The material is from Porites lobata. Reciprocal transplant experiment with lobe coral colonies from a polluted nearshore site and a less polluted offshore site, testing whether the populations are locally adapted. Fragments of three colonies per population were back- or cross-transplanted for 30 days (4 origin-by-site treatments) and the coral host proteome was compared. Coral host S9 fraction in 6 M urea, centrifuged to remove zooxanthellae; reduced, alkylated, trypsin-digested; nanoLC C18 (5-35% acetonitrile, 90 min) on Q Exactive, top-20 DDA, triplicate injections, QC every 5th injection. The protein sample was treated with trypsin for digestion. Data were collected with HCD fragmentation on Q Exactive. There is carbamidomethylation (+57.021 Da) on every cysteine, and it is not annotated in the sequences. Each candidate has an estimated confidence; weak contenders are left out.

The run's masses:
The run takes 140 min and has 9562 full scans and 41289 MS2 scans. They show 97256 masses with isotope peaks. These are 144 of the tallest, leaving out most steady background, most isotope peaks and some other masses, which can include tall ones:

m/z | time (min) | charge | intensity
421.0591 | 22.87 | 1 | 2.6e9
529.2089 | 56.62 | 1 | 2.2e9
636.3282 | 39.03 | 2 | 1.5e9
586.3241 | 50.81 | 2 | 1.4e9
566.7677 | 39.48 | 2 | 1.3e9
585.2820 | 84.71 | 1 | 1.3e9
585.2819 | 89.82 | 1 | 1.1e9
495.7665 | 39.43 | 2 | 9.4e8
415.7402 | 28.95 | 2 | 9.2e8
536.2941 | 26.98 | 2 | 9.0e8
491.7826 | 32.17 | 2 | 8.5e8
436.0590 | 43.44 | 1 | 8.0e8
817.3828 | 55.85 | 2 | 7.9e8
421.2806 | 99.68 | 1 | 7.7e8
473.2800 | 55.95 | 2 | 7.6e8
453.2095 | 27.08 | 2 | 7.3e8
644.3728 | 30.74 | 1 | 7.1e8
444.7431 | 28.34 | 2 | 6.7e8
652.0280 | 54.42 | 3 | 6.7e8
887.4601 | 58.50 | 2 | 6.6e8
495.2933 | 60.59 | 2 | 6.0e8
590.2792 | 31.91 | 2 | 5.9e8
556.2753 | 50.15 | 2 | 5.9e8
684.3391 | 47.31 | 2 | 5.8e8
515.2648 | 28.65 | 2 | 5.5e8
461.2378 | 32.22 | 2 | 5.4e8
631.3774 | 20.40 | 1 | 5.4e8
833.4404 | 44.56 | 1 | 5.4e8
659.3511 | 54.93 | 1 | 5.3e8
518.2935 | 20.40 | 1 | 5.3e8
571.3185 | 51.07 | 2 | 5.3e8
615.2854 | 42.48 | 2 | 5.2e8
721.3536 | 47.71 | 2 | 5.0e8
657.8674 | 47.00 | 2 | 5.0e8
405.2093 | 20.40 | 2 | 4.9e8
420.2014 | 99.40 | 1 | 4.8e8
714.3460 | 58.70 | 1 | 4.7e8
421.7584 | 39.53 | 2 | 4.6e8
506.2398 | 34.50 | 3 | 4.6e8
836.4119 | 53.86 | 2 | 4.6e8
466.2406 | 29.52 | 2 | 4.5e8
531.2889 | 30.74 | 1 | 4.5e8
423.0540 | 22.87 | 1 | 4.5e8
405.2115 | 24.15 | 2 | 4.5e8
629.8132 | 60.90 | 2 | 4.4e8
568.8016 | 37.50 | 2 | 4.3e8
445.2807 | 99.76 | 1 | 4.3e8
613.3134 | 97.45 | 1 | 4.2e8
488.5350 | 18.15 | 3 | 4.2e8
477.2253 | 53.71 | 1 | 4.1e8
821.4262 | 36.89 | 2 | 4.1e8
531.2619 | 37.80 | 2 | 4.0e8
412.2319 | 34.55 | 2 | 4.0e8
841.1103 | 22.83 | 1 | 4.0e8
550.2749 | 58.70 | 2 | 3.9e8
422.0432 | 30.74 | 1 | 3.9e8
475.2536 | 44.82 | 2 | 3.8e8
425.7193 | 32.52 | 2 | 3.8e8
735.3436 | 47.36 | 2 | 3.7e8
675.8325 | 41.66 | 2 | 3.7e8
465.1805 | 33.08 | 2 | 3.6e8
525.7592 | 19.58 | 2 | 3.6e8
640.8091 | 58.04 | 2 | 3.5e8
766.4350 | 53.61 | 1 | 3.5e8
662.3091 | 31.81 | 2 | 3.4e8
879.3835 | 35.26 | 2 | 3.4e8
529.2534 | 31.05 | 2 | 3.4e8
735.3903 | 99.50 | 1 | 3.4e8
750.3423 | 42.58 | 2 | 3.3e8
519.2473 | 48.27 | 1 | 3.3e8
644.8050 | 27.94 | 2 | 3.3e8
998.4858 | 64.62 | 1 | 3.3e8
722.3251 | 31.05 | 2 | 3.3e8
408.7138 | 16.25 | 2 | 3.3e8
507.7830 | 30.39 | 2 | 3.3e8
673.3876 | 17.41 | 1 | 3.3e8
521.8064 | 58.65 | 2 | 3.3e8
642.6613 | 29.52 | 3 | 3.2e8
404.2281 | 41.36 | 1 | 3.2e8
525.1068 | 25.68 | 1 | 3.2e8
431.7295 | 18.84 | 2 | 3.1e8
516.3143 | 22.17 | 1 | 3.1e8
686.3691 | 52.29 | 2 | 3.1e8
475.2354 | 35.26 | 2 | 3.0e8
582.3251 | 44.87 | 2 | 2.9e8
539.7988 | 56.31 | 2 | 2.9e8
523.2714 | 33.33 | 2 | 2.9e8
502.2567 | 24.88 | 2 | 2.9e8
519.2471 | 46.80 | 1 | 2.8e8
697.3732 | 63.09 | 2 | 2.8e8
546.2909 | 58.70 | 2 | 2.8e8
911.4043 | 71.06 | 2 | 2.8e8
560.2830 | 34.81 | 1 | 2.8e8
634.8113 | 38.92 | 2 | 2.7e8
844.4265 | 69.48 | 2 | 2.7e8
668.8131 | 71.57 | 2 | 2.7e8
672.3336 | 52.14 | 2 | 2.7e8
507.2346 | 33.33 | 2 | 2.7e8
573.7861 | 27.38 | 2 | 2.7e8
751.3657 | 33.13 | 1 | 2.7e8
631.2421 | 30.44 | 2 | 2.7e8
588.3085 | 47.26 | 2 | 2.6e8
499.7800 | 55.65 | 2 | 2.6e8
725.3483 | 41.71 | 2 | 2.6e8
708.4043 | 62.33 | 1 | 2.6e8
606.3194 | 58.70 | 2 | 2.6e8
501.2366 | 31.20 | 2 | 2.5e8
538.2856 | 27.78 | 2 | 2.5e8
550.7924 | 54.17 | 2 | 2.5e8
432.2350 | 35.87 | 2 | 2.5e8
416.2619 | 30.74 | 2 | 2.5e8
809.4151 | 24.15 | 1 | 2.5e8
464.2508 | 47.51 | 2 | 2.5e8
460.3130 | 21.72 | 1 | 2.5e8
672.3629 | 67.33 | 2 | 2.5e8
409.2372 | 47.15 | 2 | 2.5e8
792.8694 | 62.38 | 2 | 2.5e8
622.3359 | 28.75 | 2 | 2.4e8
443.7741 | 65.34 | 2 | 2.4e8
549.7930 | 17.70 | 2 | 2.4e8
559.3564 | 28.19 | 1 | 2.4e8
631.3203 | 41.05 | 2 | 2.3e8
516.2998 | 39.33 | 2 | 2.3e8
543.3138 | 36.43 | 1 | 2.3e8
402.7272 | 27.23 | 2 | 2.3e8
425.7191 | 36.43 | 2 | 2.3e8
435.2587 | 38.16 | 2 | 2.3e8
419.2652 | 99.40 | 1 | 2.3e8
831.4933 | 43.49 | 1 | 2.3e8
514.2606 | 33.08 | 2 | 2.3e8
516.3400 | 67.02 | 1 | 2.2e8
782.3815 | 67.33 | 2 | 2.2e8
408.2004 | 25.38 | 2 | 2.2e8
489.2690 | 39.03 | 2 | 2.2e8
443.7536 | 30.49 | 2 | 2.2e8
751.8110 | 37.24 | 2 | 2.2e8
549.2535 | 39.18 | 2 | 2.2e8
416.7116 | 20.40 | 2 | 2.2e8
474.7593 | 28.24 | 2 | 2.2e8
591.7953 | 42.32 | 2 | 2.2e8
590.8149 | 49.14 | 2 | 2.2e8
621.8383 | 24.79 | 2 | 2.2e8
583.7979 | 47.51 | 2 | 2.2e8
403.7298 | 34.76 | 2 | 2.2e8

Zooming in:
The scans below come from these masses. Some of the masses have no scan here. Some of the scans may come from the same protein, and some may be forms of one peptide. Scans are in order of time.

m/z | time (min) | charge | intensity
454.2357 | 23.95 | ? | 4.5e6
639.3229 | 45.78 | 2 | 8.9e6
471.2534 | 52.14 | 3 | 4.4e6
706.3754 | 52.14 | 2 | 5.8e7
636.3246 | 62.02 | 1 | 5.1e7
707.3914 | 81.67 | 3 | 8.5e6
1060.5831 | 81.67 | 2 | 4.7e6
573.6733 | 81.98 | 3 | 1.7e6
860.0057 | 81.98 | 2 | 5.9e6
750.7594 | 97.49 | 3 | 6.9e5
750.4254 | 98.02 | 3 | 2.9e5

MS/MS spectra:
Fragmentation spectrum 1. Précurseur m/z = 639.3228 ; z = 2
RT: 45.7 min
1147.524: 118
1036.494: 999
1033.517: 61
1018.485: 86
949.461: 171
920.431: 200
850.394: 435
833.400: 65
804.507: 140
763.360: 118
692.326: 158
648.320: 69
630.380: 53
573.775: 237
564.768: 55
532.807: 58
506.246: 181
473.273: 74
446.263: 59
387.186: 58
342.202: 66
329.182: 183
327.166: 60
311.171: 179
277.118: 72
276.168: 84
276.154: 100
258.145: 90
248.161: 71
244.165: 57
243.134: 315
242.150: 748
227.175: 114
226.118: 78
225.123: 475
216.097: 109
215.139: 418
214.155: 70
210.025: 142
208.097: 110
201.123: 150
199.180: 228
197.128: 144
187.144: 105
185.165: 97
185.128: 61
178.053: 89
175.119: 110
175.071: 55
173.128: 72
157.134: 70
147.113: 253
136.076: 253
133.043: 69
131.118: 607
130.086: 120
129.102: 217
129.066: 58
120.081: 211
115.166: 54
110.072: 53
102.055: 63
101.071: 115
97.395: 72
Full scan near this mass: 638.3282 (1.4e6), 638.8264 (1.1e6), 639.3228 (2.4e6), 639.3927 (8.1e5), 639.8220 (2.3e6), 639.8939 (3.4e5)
Identified fragments:
147.113 y1
276.154 y2
506.246 y4
692.326 y5
763.360 y6
850.394 y7
949.461 y8
1036.494 y9
242.150 b2
329.182 b3
129.102 y1-H2O
130.086 y1-NH3
258.145 y2-H2O
387.186 y3-H2O
1018.485 y9-H2O
1147.524 y10-NH3
573.775 y10-H2O^2+
225.123 b2-NH3
311.171 b3-H2O
214.155 a2
216.097 internal QS
101.071 Imm-Q
102.055 Imm-E
ID: IQSVSAWTEEK [very strong]
Source protein: Peptidase M20 dimerisation domain-containing protein (PLOB_00001864, A0ABN8Q3K1)

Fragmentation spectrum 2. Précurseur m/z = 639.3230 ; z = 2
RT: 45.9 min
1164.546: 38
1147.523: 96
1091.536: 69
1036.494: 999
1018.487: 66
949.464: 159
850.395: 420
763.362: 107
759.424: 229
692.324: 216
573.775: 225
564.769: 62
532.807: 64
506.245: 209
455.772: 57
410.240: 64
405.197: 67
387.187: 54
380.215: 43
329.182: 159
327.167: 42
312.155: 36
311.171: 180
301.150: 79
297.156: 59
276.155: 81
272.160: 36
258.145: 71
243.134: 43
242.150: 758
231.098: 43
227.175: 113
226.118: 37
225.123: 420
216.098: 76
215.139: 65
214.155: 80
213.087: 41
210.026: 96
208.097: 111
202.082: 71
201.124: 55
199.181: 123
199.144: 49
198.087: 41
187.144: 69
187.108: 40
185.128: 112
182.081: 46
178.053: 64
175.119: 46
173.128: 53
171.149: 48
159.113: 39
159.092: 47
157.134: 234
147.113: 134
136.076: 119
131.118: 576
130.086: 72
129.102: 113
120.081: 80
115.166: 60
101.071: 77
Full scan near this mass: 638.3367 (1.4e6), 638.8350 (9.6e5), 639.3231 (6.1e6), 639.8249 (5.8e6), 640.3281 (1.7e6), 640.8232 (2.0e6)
The same precursor as scan 1 and at about the same time. Recurring here: that scan's y1, y2, y4, y5, y6, y7, y8 and y9.
Identified fragments:
147.113 y1
276.155 y2
405.197 y3
506.245 y4
692.324 y5
763.362 y6
850.395 y7
949.464 y8
1036.494 y9
1164.546 y10
242.150 b2
329.182 b3
129.102 y1-H2O
130.086 y1-NH3
258.145 y2-H2O
387.187 y3-H2O
1018.487 y9-H2O
1147.523 y10-NH3
573.775 y10-H2O^2+
225.123 b2-NH3
311.171 b3-H2O
312.155 b3-NH3
410.240 b4-H2O
214.155 a2
159.113 internal SV-CO
187.108 internal SV
198.087 internal QS-H2O
213.087 internal TE-H2O
216.098 internal QS
231.098 internal TE
101.071 Imm-Q
159.092 Imm-W
ID: IQSVSAWTEEK [very strong]
Source protein: Peptidase M20 dimerisation domain-containing protein (PLOB_00001864, A0ABN8Q3K1)

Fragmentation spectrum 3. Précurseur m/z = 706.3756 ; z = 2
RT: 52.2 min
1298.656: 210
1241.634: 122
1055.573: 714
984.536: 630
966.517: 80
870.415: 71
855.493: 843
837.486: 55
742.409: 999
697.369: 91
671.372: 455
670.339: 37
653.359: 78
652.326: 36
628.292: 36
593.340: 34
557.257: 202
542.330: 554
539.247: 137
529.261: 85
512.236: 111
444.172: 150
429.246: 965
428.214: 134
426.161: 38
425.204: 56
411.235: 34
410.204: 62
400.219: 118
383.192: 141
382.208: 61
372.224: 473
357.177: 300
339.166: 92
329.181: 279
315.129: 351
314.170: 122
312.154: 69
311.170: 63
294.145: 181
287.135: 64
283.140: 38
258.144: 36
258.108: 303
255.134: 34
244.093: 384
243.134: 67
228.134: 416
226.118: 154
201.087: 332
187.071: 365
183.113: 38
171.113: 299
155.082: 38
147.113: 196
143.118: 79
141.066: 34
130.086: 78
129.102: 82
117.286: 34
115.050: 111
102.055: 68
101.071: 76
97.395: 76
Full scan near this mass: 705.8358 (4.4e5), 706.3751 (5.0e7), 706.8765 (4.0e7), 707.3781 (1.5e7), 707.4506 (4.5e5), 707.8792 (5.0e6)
Identified fragments:
147.113 y1
372.224 y3
429.246 y4
542.330 y5
671.372 y6
742.409 y7
855.493 y8
984.536 y9
1055.573 y10
1241.634 y12
1298.656 y13
171.113 b2
228.134 b3
357.177 b4
428.214 b5
557.257 b6
670.339 b7
870.415 b9
129.102 y1-H2O
130.086 y1-NH3
258.144 y2-NH3
411.235 y4-H2O
653.359 y6-H2O
837.486 y8-H2O
966.517 y9-H2O
339.166 b4-H2O
410.204 b5-H2O
539.247 b6-H2O
652.326 b7-H2O
143.118 a2
329.181 a4
400.219 a5
529.261 a6
697.369 parent-H2O^2+
115.050 internal GG
155.082 internal GP
187.071 internal GE
201.087 internal EA
226.118 internal PQ
243.134 internal EL
244.093 internal GGE
258.108 internal GEA
283.140 internal GPQ
314.170 internal AEL
315.129 internal GGEA
101.071 Imm-Q
102.055 Imm-E
ID: LGGEAELAELGPQK [very strong]
Source protein: Peptidase M20 dimerisation domain-containing protein (PLOB_00001864, A0ABN8Q3K1)

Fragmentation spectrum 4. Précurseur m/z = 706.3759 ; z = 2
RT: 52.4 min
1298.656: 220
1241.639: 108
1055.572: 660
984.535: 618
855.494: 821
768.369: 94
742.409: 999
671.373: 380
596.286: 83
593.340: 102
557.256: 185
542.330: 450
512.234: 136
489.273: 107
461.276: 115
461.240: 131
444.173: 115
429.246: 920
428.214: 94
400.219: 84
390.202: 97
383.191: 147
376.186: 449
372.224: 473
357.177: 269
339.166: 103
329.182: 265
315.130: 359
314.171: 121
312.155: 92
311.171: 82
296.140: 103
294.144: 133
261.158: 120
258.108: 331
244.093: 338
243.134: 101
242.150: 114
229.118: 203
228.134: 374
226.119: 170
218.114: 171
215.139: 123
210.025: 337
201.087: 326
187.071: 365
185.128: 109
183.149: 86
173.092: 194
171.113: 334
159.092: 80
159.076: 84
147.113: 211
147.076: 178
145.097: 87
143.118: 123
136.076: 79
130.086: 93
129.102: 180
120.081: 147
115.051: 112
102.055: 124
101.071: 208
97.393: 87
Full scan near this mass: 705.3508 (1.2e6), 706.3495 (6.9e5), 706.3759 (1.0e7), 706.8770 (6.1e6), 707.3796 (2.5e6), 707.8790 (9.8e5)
The same precursor as scan 3 and at about the same time. Shared peaks include scan 3's y5, y6, y7, y8, y9, y10, y12 and y13.
Identified fragments:
147.113 y1
372.224 y3
429.246 y4
542.330 y5
671.373 y6
742.409 y7
855.494 y8
984.535 y9
1055.572 y10
1241.639 y12
1298.656 y13
171.113 b2
228.134 b3
357.177 b4
428.214 b5
557.256 b6
129.102 y1-H2O
130.086 y1-NH3
339.166 b4-H2O
143.118 a2
329.182 a4
400.219 a5
115.051 internal GG
159.076 internal GE-CO
173.092 internal EA-CO
185.128 internal LA
187.071 internal GE
201.087 internal EA
215.139 internal EL-CO
226.119 internal PQ
243.134 internal EL
244.093 internal GGE
258.108 internal GEA
314.171 internal AEL
315.130 internal GGEA
101.071 Imm-Q
102.055 Imm-E
ID: LGGEAELAELGPQK [very strong]
Source protein: Peptidase M20 dimerisation domain-containing protein (PLOB_00001864, A0ABN8Q3K1)

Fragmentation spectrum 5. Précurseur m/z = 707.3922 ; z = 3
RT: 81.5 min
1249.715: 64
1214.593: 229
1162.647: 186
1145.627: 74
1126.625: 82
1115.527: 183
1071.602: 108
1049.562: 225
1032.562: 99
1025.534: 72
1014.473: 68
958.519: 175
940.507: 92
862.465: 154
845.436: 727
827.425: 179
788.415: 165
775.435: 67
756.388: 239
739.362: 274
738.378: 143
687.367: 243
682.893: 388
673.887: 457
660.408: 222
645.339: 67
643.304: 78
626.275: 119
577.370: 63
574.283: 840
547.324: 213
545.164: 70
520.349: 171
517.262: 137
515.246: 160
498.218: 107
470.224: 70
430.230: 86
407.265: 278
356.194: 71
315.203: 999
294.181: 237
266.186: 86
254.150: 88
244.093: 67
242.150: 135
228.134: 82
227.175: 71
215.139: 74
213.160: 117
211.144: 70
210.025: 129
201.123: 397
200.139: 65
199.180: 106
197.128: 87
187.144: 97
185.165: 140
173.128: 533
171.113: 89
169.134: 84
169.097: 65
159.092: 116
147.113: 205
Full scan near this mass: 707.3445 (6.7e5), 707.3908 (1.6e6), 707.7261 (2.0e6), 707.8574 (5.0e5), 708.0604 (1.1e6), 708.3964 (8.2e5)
Identified fragments:
147.113 y1
315.203 y3
430.230 y4
517.262 y5
574.283 y6
687.367 y7
788.415 y8
845.436 y9
958.519 y10
1071.602 y11
682.893 y14^2+
515.246 b5
643.304 b6
756.388 b7
1049.562 b10
1162.647 b11
200.139 y2-H2O
201.123 y2-NH3
827.425 y9-H2O
940.507 y10-H2O
1249.715 y13-H2O
673.887 y14-H2O^2+
498.218 b5-NH3
626.275 b6-NH3
738.378 b7-H2O
739.362 b7-NH3
1145.627 b11-NH3
169.097 internal PA
169.134 internal PV-CO
171.113 internal LG
185.165 internal VL-CO
187.144 internal TL-CO
197.128 internal PV
199.180 internal LL-CO
211.144 internal LP
213.160 internal VL
215.139 internal TL
227.175 internal LL
228.134 internal NL
242.150 internal LQ
244.093 internal EN
294.181 internal PPV
356.194 internal NLQ
407.265 internal LPPV
520.349 internal PPVLL
577.370 internal PPVLLG
ID: GTENLQLPPVLLGTLGSDPAK [very strong]
Source protein: Peptidase M20 dimerisation domain-containing protein (PLOB_00001864, A0ABN8Q3K1)

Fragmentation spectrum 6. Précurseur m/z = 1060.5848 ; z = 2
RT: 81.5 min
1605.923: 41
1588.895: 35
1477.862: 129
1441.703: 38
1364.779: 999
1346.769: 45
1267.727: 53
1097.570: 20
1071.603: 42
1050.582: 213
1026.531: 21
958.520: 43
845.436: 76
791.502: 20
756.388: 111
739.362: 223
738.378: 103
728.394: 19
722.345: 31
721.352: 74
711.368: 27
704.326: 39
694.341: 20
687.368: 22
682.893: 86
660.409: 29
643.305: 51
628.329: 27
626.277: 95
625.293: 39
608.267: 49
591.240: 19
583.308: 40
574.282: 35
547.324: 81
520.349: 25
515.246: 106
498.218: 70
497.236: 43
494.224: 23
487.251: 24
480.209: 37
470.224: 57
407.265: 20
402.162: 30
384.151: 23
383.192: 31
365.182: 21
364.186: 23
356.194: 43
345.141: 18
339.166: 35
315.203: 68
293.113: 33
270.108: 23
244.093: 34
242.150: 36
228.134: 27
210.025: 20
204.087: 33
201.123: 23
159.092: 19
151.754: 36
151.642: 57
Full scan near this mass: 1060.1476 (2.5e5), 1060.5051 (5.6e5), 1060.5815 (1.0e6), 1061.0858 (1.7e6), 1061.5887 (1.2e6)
The same neutral mass as scan 5, in a different charge state and at about the same time. Recurring here: scan 5's b7, y3, y6, y7, y9, y10, y11 and y14^2+.
Identified fragments:
315.203 y3
574.282 y6
687.368 y7
845.436 y9
958.520 y10
1071.603 y11
1267.727 y13
1364.779 y14
682.893 y14^2+
1477.862 y15
1605.923 y16
402.162 b4
515.246 b5
643.305 b6
756.388 b7
201.123 y2-NH3
1346.769 y14-H2O
1588.895 y16-NH3
270.108 b3-H2O
384.151 b4-H2O
497.236 b5-H2O
498.218 b5-NH3
625.293 b6-H2O
626.277 b6-NH3
738.378 b7-H2O
739.362 b7-NH3
487.251 a5
728.394 a7
228.134 internal NL
242.150 internal LQ
244.093 internal EN
345.141 internal TEN
356.194 internal NLQ
407.265 internal LPPV
520.349 internal PPVLL
ID: GTENLQLPPVLLGTLGSDPAK [very strong]
Source protein: Peptidase M20 dimerisation domain-containing protein (PLOB_00001864, A0ABN8Q3K1)

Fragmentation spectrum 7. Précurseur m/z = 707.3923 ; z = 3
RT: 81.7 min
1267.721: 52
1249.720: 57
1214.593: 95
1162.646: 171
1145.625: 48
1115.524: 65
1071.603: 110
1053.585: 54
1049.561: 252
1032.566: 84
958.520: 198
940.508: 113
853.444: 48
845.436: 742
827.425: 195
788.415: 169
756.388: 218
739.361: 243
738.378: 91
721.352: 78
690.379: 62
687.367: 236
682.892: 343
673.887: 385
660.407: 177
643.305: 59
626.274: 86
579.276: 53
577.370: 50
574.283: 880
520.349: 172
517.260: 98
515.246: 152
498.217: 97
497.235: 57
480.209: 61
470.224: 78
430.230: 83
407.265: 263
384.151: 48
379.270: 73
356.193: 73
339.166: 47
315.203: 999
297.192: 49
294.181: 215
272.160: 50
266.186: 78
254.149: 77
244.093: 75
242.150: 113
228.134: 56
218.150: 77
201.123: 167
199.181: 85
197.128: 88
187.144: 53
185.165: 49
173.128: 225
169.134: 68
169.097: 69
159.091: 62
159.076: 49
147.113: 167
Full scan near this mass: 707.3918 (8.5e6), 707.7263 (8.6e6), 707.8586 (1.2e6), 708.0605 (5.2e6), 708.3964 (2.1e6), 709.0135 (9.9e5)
The same neutral mass as scan 6, in a different charge state and at about the same time. The peaks in common include that scan's y3, y6, y7, y9, y10, y11, y13 and y14^2+.
Identified fragments:
147.113 y1
218.150 y2
315.203 y3
430.230 y4
517.260 y5
574.283 y6
687.367 y7
788.415 y8
845.436 y9
958.520 y10
1071.603 y11
1267.721 y13
682.892 y14^2+
159.076 b2
515.246 b5
643.305 b6
756.388 b7
853.444 b8
1049.561 b10
1162.646 b11
201.123 y2-NH3
297.192 y3-H2O
827.425 y9-H2O
940.508 y10-H2O
1053.585 y11-H2O
1249.720 y13-H2O
673.887 y14-H2O^2+
384.151 b4-H2O
497.235 b5-H2O
498.217 b5-NH3
626.274 b6-NH3
738.378 b7-H2O
739.361 b7-NH3
1145.625 b11-NH3
169.097 internal PA
169.134 internal PV-CO
197.128 internal PV
228.134 internal NL
242.150 internal LQ
244.093 internal EN
254.149 internal LGT-H2O
272.160 internal LGT
294.181 internal PPV
356.193 internal NLQ
407.265 internal LPPV
520.349 internal PPVLL
577.370 internal PPVLLG
ID: GTENLQLPPVLLGTLGSDPAK [very strong]
Source protein: Peptidase M20 dimerisation domain-containing protein (PLOB_00001864, A0ABN8Q3K1)

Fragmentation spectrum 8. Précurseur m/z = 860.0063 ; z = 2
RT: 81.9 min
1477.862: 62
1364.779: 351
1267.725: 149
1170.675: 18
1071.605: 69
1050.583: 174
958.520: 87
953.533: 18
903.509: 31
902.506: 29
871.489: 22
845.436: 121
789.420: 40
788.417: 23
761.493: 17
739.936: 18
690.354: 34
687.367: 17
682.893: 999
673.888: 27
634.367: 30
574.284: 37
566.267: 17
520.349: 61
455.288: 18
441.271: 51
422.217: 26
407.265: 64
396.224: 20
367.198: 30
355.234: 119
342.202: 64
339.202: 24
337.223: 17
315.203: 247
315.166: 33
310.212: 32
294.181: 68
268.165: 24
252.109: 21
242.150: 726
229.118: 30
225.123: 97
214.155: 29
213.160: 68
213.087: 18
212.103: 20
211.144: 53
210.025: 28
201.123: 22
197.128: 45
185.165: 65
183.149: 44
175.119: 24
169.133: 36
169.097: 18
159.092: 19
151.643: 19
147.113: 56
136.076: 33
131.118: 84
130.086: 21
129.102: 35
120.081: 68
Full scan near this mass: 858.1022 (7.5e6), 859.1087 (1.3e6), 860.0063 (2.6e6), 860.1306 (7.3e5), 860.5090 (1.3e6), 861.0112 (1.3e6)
Relative to scan 5, the neutral mass is about 401.16 Da lighter. Shared peaks include that scan's y3, y6, y7, y8, y9, y10, y11 and y14^2+. Moved by the same mass: that scan's b6 to 242.150 (b2 here), b7 to 355.234 (b3 here), b11 to 761.493 (b7 here).
Identified fragments:
147.113 y1
315.203 y3
574.284 y6
687.367 y7
788.417 y8
845.436 y9
958.520 y10
1071.605 y11
1170.675 y12
1267.725 y13
634.367 y13^2+
1364.779 y14
682.893 y14^2+
1477.862 y15
242.150 b2
355.234 b3
761.493 b7
129.102 y1-H2O
130.086 y1-NH3
201.123 y2-NH3
673.888 y14-H2O^2+
225.123 b2-NH3
337.223 b3-H2O
214.155 a2
169.097 internal PA
169.133 internal PV-CO
183.149 internal LP-CO
185.165 internal VL-CO
197.128 internal PV
211.144 internal LP
213.087 internal DP
213.160 internal VL
294.181 internal PPV
310.212 internal PVL
339.202 internal QLP
407.265 internal LPPV
520.349 internal PPVLL
ID: LQLPPVLLGTLGSDPAK [very strong]
Source protein: Peptidase M20 dimerisation domain-containing protein (PLOB_00001864, A0ABN8Q3K1)

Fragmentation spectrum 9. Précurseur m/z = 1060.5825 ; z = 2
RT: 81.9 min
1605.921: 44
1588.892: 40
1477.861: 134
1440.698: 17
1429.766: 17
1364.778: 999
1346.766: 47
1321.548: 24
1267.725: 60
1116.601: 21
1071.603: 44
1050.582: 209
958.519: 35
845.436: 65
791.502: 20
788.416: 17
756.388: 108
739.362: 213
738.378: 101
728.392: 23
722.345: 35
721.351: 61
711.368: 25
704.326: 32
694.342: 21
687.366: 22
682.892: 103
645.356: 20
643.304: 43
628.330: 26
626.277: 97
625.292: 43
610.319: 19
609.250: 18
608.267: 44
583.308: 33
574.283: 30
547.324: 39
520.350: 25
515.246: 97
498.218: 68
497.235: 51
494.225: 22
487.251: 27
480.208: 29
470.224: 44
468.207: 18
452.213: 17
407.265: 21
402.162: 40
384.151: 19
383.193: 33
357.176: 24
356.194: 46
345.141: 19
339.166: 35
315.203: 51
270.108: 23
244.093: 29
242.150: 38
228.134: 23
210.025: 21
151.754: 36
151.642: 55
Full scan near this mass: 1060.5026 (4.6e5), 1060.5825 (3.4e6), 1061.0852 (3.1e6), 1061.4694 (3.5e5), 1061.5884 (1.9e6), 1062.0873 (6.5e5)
The same neutral mass as scan 5, at another charge and at about the same time. Recurring here: scan 5's y3, y6, y7, y8, y9, y10, y11 and y14^2+.
Identified fragments:
315.203 y3
574.283 y6
687.366 y7
788.416 y8
845.436 y9
958.519 y10
1071.603 y11
1267.725 y13
1364.778 y14
682.892 y14^2+
1477.861 y15
1605.921 y16
402.162 b4
515.246 b5
643.304 b6
756.388 b7
1346.766 y14-H2O
1588.892 y16-NH3
270.108 b3-H2O
384.151 b4-H2O
497.235 b5-H2O
498.218 b5-NH3
625.292 b6-H2O
626.277 b6-NH3
738.378 b7-H2O
739.362 b7-NH3
487.251 a5
728.392 a7
228.134 internal NL
242.150 internal LQ
244.093 internal EN
339.166 internal ENL-H2O
345.141 internal TEN
356.194 internal NLQ
357.176 internal ENL
407.265 internal LPPV
520.350 internal PPVLL
ID: GTENLQLPPVLLGTLGSDPAK [very strong]
Source protein: Peptidase M20 dimerisation domain-containing protein (PLOB_00001864, A0ABN8Q3K1)

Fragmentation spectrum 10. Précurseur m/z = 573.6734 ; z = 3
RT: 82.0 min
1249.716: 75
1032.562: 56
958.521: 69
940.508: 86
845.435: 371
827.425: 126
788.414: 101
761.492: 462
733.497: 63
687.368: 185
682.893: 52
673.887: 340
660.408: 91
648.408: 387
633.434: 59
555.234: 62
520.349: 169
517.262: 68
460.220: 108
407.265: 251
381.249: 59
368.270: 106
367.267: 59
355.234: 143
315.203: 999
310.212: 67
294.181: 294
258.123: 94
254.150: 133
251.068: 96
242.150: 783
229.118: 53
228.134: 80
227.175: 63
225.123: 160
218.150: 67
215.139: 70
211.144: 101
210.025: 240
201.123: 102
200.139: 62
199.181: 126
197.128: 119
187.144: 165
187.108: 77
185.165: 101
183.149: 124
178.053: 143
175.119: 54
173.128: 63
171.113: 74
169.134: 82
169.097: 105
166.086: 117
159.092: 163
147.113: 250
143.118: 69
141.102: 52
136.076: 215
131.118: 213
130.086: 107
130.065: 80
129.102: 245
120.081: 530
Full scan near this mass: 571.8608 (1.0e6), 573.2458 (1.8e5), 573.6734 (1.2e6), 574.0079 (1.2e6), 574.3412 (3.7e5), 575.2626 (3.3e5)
The same neutral mass as scan 8, at another charge and at about the same time. The peaks in common include scan 8's b7, y1, y3, y7, y8, y9, y10 and y14^2+.
Identified fragments:
147.113 y1
218.150 y2
315.203 y3
517.262 y5
687.368 y7
788.414 y8
845.435 y9
958.521 y10
682.893 y14^2+
242.150 b2
355.234 b3
648.408 b6
761.492 b7
129.102 y1-H2O
130.086 y1-NH3
200.139 y2-H2O
201.123 y2-NH3
827.425 y9-H2O
940.508 y10-H2O
1249.716 y13-H2O
673.887 y14-H2O^2+
225.123 b2-NH3
733.497 a7
141.102 internal PA-CO
143.118 internal LG-CO
169.097 internal PA
169.134 internal PV-CO
171.113 internal LG
183.149 internal LP-CO
187.144 internal TL-CO
197.128 internal PV
199.181 internal LL-CO
211.144 internal LP
215.139 internal TL
227.175 internal LL
294.181 internal PPV
310.212 internal PVL
407.265 internal LPPV
520.349 internal PPVLL
ID: LQLPPVLLGTLGSDPAK [very strong]
Source protein: Peptidase M20 dimerisation domain-containing protein (PLOB_00001864, A0ABN8Q3K1)

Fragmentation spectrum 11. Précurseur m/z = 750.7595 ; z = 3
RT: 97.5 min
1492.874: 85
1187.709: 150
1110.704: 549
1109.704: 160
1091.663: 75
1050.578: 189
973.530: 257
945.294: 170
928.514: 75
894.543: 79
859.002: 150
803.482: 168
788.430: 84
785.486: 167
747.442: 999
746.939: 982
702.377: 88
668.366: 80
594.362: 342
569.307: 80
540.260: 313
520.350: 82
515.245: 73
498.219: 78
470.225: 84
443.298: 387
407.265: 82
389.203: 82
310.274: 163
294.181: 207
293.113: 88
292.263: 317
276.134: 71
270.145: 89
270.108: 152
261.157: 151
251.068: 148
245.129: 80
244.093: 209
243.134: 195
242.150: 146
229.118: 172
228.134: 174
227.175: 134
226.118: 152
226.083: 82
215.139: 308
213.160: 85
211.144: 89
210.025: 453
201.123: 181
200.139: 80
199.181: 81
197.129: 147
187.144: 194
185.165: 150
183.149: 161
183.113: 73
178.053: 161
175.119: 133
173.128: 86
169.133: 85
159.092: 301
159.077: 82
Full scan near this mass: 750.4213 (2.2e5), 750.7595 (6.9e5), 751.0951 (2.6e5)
Identified fragments:
443.298 y4
702.377 y7
973.530 y10
1492.874 y15
746.939 y15^2+
803.482 y16^2+
159.077 b2
515.245 b5
859.002 y17-NH3^2+
270.108 b3-H2O
498.219 b5-NH3
294.181 internal PPV
407.265 internal LPPV
520.350 internal PPVLL
747.442 y15^2+ iso1
ID: GTENLQLPPVLLGTLGSDPAKK isolated at M+2 [strong]
Source protein: Peptidase M20 dimerisation domain-containing protein (PLOB_00001864, A0ABN8Q3K1)

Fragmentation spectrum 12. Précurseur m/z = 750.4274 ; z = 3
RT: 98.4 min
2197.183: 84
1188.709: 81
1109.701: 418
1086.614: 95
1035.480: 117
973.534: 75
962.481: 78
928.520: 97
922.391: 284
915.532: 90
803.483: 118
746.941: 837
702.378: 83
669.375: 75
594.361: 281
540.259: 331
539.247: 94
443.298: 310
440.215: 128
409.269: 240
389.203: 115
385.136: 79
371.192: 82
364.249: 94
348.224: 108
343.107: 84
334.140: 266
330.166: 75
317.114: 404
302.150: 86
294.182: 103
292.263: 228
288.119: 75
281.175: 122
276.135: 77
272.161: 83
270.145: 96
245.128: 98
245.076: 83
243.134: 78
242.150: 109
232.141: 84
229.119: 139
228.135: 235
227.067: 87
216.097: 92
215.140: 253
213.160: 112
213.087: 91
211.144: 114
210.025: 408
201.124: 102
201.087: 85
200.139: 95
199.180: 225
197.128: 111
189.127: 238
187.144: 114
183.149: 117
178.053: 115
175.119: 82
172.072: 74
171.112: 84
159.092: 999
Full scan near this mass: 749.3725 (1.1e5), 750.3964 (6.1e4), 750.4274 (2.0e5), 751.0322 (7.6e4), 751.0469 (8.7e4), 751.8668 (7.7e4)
Identified fragments:
443.298 y4
702.378 y7
973.534 y10
1086.614 y11
746.941 y15^2+
803.483 y16^2+
288.119 b3
915.532 y18-NH3^2+
385.136 b4-NH3
ID: GTENLQLPPVLLGTLGSDPAKK isolated at M+1 [strong]
Source protein: Peptidase M20 dimerisation domain-containing protein (PLOB_00001864, A0ABN8Q3K1)

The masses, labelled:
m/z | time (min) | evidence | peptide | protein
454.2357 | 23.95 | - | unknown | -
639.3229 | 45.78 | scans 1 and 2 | IQSVSAWTEEK | Peptidase M20 dimerisation domain-containing protein (A0ABN8Q3K1)
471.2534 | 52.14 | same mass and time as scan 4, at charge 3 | LGGEAELAELGPQK | Peptidase M20 dimerisation domain-containing protein (A0ABN8Q3K1)
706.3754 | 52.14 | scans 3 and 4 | LGGEAELAELGPQK | Peptidase M20 dimerisation domain-containing protein (A0ABN8Q3K1)
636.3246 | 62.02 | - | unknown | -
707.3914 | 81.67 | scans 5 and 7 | GTENLQLPPVLLGTLGSDPAK | Peptidase M20 dimerisation domain-containing protein (A0ABN8Q3K1)
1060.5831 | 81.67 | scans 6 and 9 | GTENLQLPPVLLGTLGSDPAK | Peptidase M20 dimerisation domain-containing protein (A0ABN8Q3K1)
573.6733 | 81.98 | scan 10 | LQLPPVLLGTLGSDPAK | Peptidase M20 dimerisation domain-containing protein (A0ABN8Q3K1)
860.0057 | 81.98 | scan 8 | LQLPPVLLGTLGSDPAK | Peptidase M20 dimerisation domain-containing protein (A0ABN8Q3K1)
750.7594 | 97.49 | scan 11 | GTENLQLPPVLLGTLGSDPAKK isolated at M+2 | Peptidase M20 dimerisation domain-containing protein (A0ABN8Q3K1)
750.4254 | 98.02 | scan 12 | GTENLQLPPVLLGTLGSDPAKK isolated at M+1 | Peptidase M20 dimerisation domain-containing protein (A0ABN8Q3K1)

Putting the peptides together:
- Scans 1, 2, 3, 4, 5, 6, 7, 8, 9, 10, 11 and 12: 5 peptides of Peptidase M20 dimerisation domain-containing protein (PLOB_00001864, A0ABN8Q3K1). These scans cover residues 13-23 and 42-77 of its 459 residues.